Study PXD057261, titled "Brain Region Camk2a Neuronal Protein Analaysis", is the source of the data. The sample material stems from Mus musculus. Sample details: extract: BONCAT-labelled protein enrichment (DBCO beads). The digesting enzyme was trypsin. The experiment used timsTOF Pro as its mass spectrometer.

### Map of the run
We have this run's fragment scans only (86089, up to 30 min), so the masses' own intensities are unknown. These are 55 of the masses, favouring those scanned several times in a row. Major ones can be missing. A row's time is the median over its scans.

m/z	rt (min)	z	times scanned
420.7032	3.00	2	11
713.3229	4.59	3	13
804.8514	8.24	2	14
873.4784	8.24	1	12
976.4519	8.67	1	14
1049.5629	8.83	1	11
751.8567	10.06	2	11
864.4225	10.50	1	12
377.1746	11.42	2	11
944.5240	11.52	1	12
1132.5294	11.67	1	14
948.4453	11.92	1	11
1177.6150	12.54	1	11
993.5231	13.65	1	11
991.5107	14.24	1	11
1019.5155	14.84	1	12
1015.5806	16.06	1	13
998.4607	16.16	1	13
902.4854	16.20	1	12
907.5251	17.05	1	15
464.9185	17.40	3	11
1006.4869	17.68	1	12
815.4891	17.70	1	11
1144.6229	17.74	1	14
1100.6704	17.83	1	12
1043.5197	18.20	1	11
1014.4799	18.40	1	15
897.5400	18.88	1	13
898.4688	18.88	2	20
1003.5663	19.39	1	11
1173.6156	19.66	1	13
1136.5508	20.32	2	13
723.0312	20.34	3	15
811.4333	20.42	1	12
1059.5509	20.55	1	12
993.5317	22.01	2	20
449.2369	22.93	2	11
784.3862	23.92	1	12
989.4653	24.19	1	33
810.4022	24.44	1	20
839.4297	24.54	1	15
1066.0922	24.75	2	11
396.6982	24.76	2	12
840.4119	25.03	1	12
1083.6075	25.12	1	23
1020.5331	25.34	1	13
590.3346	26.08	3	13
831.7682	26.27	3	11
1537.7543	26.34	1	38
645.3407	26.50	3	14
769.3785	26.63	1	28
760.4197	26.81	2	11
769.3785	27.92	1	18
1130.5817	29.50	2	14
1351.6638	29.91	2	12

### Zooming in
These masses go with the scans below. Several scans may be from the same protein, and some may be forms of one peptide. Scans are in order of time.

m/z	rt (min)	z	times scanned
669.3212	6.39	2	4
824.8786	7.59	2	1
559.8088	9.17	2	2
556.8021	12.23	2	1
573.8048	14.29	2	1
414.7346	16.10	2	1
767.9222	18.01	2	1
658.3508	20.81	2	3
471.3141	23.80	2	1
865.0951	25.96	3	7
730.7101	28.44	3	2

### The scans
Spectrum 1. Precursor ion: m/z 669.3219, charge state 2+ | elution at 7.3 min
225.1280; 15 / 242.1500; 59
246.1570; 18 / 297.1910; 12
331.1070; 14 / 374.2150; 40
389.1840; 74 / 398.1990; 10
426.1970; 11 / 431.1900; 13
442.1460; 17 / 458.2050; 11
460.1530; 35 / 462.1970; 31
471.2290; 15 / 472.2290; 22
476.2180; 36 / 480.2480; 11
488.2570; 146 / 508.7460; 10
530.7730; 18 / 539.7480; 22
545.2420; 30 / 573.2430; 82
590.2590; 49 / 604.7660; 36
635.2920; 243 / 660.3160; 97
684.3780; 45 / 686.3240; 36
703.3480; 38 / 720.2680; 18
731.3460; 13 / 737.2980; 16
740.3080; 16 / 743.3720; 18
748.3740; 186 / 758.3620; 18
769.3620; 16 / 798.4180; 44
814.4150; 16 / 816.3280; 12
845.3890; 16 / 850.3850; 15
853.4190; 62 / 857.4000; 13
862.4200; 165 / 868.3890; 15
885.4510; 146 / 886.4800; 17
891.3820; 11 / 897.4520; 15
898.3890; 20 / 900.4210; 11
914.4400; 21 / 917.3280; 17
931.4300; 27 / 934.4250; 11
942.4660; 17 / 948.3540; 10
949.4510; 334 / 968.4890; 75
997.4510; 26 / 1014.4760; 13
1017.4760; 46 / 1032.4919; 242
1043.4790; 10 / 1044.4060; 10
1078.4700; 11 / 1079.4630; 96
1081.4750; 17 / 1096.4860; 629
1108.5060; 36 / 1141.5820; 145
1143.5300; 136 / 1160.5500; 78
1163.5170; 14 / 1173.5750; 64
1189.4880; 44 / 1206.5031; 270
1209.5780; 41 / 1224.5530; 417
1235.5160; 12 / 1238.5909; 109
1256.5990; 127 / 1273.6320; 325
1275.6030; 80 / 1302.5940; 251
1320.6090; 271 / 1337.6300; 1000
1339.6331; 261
Matched peaks:
246.1570 y2
374.2150 y3
488.2570 y4
635.2920 y5
748.3740 y6
862.4200 y7
949.4510 y8
1096.4860 y9
1224.5530 y10
242.1500 b2
389.1840 b3
476.2180 b4
590.2590 b5
703.3480 b6
850.3850 b7
1163.5170 b10
471.2290 y4-17
684.3780 y6-64
731.3460 y6-17
798.4180 y7-64
845.3890 y7-17
885.4510 y8-64
1032.4919 y9-64
1078.4700 y9-18
1079.4630 y9-17
539.7480 y9-18^2
1160.5500 y10-64
458.2050 b4-18
686.3240 b6-17
900.4210 b8-64
660.3160 precursor-18^2
1337.6300 precursor
Sequence: IQM[Oxidation]SNLM[Oxidation]NQAR
Est. probability: 0.99
Other candidates: none found

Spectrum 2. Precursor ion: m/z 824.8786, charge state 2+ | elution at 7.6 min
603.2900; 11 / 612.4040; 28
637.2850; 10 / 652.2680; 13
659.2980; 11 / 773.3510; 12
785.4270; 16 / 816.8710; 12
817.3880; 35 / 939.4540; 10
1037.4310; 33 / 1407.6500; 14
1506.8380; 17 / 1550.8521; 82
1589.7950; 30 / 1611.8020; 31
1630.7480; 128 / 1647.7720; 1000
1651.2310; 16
Matched peaks:
603.2900 y12^2
652.2680 b6
Sequence: EADQAHGQSFSSSAVK
Est. probability: 0.60
Other candidates: none found

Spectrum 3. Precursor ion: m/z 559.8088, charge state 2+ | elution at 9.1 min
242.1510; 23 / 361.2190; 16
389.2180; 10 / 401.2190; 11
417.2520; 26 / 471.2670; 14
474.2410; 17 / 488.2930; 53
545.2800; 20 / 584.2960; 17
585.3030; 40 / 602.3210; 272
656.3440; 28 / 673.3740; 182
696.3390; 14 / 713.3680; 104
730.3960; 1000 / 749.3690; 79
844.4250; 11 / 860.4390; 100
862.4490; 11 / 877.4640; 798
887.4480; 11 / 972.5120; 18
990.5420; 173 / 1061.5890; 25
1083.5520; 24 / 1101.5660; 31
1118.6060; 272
Matched peaks:
417.2520 y3
488.2930 y4
673.3740 y6
730.3960 y7
877.4640 y8
990.5420 y9
1061.5890 y10
242.1510 b3
389.2180 b4
972.5120 b10
471.2670 y4-17
585.3030 y5-17
656.3440 y6-17
713.3680 y7-17
860.4390 y8-17
1118.6060 precursor
Sequence: GALFGANANRK
Est. probability: 0.99
Other candidates: none found

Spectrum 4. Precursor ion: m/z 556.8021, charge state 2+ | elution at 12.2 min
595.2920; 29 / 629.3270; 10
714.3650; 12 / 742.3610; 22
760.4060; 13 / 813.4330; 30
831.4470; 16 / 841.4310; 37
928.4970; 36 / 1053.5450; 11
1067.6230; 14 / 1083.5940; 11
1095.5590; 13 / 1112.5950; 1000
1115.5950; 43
Matched peaks:
760.4060 y6
831.4470 y7
928.4970 y8
595.2920 b5
742.3610 b6
841.4310 b7
714.3650 a6
813.4330 a7
1112.5950 precursor
Sequence: [Formyl]-RPANQFVPR
Est. probability: 0.35
Other candidates: none found

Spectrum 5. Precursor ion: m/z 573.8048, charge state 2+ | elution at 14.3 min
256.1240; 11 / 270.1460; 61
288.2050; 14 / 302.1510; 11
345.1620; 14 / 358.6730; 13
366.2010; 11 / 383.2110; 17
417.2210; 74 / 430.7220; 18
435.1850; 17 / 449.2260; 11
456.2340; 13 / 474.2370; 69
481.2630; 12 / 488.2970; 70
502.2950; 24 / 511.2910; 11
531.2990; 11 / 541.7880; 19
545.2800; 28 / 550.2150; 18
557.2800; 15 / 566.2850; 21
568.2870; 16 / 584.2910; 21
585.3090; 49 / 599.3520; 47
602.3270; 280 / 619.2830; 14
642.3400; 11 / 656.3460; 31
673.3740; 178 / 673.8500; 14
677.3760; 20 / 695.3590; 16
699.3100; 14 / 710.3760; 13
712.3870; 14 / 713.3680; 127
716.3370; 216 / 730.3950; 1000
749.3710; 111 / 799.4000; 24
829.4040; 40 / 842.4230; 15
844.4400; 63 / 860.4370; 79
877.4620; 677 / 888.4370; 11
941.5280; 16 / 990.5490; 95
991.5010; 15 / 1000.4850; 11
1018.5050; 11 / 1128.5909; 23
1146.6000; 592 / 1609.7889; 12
Relative to scan 3, this peptide measures about 27.99 Da heavier. Recurring here: scan 3's y4, y6, y7, y8 and y9. Moved by the same mass: that scan's b3 to 270.1460, b4 to 417.2210, b10 to 1000.4850.
Matched peaks:
488.2970 y4
602.3270 y5
673.3740 y6
730.3950 y7
877.4620 y8
990.5490 y9
531.2990 y10^2
270.1460 b3
417.2210 b4
474.2370 b5
545.2800 b6
1000.4850 b10
585.3090 y5-17
656.3460 y6-17
713.3680 y7-17
860.4370 y8-17
430.7220 y8-17^2
1146.6000 precursor
456.2340 int NANR
Sequence: [Formyl]-GALFGANANRK
Est. probability: 0.90
Other candidates: none found

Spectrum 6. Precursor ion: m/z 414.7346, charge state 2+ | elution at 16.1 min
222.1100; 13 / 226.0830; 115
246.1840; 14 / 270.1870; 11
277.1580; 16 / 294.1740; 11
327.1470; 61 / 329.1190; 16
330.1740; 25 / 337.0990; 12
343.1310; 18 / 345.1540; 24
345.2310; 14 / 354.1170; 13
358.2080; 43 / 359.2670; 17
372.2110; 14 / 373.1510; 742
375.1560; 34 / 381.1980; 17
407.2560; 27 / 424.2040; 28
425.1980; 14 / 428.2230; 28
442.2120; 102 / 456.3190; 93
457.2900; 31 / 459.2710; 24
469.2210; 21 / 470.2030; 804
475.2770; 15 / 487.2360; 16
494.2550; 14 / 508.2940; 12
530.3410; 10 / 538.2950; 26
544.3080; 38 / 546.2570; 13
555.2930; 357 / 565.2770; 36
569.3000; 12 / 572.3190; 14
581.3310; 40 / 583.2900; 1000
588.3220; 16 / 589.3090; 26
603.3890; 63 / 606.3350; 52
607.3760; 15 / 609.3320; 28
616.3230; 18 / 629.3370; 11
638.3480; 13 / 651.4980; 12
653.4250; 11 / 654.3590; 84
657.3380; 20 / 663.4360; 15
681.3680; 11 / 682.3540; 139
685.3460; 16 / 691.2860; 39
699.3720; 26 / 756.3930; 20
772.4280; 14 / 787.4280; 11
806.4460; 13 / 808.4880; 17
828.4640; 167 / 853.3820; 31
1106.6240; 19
Matched peaks:
246.1840 y2
359.2670 y3
456.3190 y4
603.3890 y5
226.0830 b2
373.1510 b3
470.2030 b4
583.2900 b5
682.3540 b6
565.2770 b5-18
345.1540 a3
442.2120 a4
555.2930 a5
654.3590 a6
828.4640 precursor
Sequence: QD[Dehydrated]FPLVK
Est. probability: 0.80
Other candidates: none found

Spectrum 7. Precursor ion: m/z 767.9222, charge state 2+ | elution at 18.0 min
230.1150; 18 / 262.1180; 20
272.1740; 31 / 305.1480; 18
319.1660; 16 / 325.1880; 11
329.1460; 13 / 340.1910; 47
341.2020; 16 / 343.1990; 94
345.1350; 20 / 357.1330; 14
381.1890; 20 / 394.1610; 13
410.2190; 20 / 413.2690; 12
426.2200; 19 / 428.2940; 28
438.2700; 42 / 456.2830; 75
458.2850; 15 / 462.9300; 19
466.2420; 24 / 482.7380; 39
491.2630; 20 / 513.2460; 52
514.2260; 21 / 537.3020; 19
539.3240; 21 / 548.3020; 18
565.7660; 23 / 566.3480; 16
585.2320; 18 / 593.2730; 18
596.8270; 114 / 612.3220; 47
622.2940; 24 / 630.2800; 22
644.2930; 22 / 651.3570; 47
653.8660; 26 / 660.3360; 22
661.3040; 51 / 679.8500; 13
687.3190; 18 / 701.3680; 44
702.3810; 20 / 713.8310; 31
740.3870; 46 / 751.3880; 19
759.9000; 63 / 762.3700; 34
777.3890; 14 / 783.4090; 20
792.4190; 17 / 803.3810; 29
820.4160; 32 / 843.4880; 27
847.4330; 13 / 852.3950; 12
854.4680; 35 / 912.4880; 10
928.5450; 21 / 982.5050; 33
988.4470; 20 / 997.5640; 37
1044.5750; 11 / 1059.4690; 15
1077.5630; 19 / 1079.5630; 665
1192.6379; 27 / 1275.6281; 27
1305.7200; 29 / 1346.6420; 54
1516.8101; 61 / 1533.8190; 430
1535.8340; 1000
Matched peaks:
426.2200 y3
513.2460 y4
612.3220 y5
740.3870 y6
982.5050 y8
1079.5630 y9
1192.6379 y10
596.8270 y10^2
1305.7200 y11
230.1150 b2
343.1990 b3
456.2830 b4
325.1880 b3-18
438.2700 b4-18
Sequence: TQLLPELQVSHNR
Est. probability: 0.99
Other candidates: none found

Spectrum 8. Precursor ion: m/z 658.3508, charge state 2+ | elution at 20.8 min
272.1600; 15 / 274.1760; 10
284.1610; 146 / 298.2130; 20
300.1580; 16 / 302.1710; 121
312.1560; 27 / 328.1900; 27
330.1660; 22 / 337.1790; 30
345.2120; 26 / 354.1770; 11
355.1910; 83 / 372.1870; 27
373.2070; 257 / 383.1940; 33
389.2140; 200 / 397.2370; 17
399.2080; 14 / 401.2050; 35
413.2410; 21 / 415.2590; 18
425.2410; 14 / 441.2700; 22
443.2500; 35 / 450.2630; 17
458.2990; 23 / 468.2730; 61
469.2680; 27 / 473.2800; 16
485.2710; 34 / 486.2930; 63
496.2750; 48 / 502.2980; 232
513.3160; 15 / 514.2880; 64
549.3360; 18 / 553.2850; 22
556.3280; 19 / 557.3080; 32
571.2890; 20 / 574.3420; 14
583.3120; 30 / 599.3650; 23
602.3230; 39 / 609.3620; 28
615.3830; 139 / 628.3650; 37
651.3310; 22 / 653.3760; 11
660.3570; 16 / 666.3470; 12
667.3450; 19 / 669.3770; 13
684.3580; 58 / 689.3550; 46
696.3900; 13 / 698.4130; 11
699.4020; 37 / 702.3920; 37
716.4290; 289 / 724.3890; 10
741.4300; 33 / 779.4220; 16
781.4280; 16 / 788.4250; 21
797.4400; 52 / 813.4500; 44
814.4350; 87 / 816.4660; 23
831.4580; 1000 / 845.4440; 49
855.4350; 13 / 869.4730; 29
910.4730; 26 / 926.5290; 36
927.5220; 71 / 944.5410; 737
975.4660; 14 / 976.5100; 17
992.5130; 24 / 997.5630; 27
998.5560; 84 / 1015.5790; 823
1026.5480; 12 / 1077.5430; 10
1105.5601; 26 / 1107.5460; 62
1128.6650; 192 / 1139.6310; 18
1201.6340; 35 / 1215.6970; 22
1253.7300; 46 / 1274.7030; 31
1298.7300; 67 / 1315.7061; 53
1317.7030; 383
Matched peaks: none
Sequence: unassigned
Seems to contain ions of: TSIAIDTIINQK (2+, m/z 658.88): b3 302.1710, b4 373.2070, y3 389.2140, b5 486.2930, y4 502.2980, y5 615.3830, y6 716.4290, y7 831.4580, y8 944.5410, y9 1015.5790, y10 1128.6650, y11 1215.6970

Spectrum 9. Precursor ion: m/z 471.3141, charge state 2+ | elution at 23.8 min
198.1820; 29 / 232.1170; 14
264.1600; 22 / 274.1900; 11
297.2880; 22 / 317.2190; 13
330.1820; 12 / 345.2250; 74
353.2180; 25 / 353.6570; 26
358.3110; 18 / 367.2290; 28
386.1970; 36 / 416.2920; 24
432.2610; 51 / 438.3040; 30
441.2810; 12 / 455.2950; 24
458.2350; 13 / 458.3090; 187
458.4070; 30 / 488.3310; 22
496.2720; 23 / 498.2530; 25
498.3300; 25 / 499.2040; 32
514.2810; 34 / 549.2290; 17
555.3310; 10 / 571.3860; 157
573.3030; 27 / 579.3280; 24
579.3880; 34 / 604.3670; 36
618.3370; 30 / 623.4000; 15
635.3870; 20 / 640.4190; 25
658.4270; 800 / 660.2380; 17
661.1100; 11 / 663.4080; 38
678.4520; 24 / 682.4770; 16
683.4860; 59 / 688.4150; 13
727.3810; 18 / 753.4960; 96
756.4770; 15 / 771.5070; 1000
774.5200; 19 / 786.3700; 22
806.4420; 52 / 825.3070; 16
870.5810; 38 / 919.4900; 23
Matched peaks:
274.1900 y2
345.2250 y3
458.3090 y4
571.3860 y5
658.4270 y6
771.5070 y7
870.5810 y8
441.2810 y4-17
640.4190 y6-18
753.4960 y7-18
353.2180 b4-18
579.3880 b6-18
Sequence: AVLSILAVR
Est. probability: 0.99
Other candidates: none found

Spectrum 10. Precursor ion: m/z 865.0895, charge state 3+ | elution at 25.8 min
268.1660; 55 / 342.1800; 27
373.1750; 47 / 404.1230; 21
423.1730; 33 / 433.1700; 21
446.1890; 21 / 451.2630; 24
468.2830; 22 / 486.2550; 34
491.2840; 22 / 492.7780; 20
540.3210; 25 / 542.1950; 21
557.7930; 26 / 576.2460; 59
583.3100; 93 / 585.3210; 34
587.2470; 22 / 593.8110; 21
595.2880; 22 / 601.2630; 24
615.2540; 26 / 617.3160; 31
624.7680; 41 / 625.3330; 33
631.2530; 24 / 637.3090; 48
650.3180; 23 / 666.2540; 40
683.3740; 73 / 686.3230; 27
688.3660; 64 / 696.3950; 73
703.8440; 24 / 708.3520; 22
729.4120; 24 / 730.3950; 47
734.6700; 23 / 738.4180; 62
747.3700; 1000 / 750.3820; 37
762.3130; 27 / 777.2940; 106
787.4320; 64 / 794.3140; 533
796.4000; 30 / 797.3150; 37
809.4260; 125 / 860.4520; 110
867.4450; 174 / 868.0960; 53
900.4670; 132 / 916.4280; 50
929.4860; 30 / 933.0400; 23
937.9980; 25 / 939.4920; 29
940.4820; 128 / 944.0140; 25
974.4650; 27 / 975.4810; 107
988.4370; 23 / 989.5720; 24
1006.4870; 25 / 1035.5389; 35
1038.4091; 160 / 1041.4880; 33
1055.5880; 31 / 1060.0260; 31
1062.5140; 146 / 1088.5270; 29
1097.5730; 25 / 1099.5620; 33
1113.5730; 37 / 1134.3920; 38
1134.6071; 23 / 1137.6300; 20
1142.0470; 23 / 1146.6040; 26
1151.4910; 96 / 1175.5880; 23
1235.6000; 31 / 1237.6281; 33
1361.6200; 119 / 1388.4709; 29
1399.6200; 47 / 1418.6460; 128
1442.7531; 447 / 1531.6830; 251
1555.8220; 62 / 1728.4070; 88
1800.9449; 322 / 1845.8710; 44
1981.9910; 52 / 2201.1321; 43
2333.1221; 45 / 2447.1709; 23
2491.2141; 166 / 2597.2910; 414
Matched peaks:
650.3180 y6
747.3700 y7
860.4520 y8
975.4810 y9
1062.5140 y10
1175.5880 y11
1442.7531 y14
900.4670 y17^2
423.1730 b3
666.2540 b5
794.3140 b6
1038.4091 b8
1151.4910 b9
1361.6200 b11
1418.6460 b12
683.3740 y7-64
777.2940 b6-17
268.1660 int PIG
404.1230 int C[Carbamidomethyl]EN
468.2830 int PIGLS
583.3100 int PIGLSD
601.2630 int PGEAM[Oxidation]V
625.3330 int PM[Oxidation]LPIG
Sequence: VYC[Carbamidomethyl]ENQPM[Oxidation]LPIGLSDIPGEAM[Oxidation]VK
Est. probability: 0.99
Other candidates: none found

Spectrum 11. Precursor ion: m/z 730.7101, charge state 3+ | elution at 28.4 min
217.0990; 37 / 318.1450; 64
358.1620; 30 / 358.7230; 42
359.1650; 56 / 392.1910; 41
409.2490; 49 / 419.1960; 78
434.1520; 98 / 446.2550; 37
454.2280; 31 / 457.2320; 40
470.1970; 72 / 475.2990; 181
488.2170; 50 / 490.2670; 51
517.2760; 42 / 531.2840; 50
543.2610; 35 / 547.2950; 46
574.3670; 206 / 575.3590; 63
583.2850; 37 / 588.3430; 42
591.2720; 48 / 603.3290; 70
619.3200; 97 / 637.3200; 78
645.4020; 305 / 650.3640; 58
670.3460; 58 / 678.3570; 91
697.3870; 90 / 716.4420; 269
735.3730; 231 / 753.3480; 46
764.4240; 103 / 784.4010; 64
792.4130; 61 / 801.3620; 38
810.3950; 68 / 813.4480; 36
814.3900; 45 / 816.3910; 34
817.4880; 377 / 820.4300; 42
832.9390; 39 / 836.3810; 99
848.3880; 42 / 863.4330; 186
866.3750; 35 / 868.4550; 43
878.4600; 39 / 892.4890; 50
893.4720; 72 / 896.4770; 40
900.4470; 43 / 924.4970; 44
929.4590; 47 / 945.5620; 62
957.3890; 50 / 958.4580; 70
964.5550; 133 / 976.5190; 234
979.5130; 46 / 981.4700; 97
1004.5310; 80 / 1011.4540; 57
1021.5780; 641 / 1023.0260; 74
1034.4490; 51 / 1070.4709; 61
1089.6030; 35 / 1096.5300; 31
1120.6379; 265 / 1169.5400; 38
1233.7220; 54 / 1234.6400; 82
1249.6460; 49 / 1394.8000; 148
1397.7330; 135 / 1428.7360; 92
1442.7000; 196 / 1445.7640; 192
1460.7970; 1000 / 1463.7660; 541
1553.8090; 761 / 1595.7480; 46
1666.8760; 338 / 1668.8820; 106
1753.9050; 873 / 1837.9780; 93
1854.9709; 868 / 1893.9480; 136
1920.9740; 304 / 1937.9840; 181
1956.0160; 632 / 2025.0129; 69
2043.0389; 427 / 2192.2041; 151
Matched peaks:
475.2990 y4
574.3670 y5
645.4020 y6
716.4420 y7
358.7230 y7^2
817.4880 y8
409.2490 y8^2
964.5550 y9
1021.5780 y10
1120.6379 y11
1233.7220 y12
697.3870 y13^2
1553.8090 y14
1666.8760 y15
1753.9050 y16
1854.9709 y17
1956.0160 y18
2043.0389 y19
637.3200 b6
957.3890 b8
1070.4709 b9
1169.5400 b10
868.4550 y16-18^2
1937.9840 y18-18
2025.0129 y19-18
217.0990 b2-18
318.1450 b3-18
419.1960 b4-18
619.3200 b6-18
434.1520 int LC[Carbamidomethyl]C[Carbamidomethyl]
Sequence: FSTTSLC[Carbamidomethyl]C[Carbamidomethyl]LVGFTAAVATRK
Est. probability: 0.99
Other candidates: none found

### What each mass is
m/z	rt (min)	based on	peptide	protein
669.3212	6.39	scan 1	IQM[Oxidation]SNLM[Oxidation]NQAR	Atp6v1e1
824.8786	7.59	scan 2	EADQAHGQSFSSSAVK (uncertain)	Tmem201, if the peptide is right
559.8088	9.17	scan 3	GALFGANANRK	Atp6v1e1
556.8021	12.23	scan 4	[Formyl]-RPANQFVPR (only a guess)	Csnk2b, if the peptide is right
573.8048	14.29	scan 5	[Formyl]-GALFGANANRK	Atp6v1e1
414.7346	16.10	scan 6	QD[Dehydrated]FPLVK (uncertain)	Atp6v1e1, if the peptide is right
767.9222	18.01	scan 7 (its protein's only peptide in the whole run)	TQLLPELQVSHNR	Ipo11 (rests on one peptide)
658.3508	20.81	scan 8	unlabelled	-
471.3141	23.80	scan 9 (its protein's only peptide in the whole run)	AVLSILAVR	Atp23 (rests on one peptide)
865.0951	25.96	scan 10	VYC[Carbamidomethyl]ENQPM[Oxidation]LPIGLSDIPGEAM[Oxidation]VK	Csnk2b
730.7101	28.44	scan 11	FSTTSLC[Carbamidomethyl]C[Carbamidomethyl]LVGFTAAVATRK	Tmem201

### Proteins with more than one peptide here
- Scans 1, 3 and 5: 2 peptides of V-type proton ATPase subunit E 1 (Atp6v1e1, P50518). These scans cover residues 70-80 and 213-223 of its 226 residues. Scan 6 may belong here too.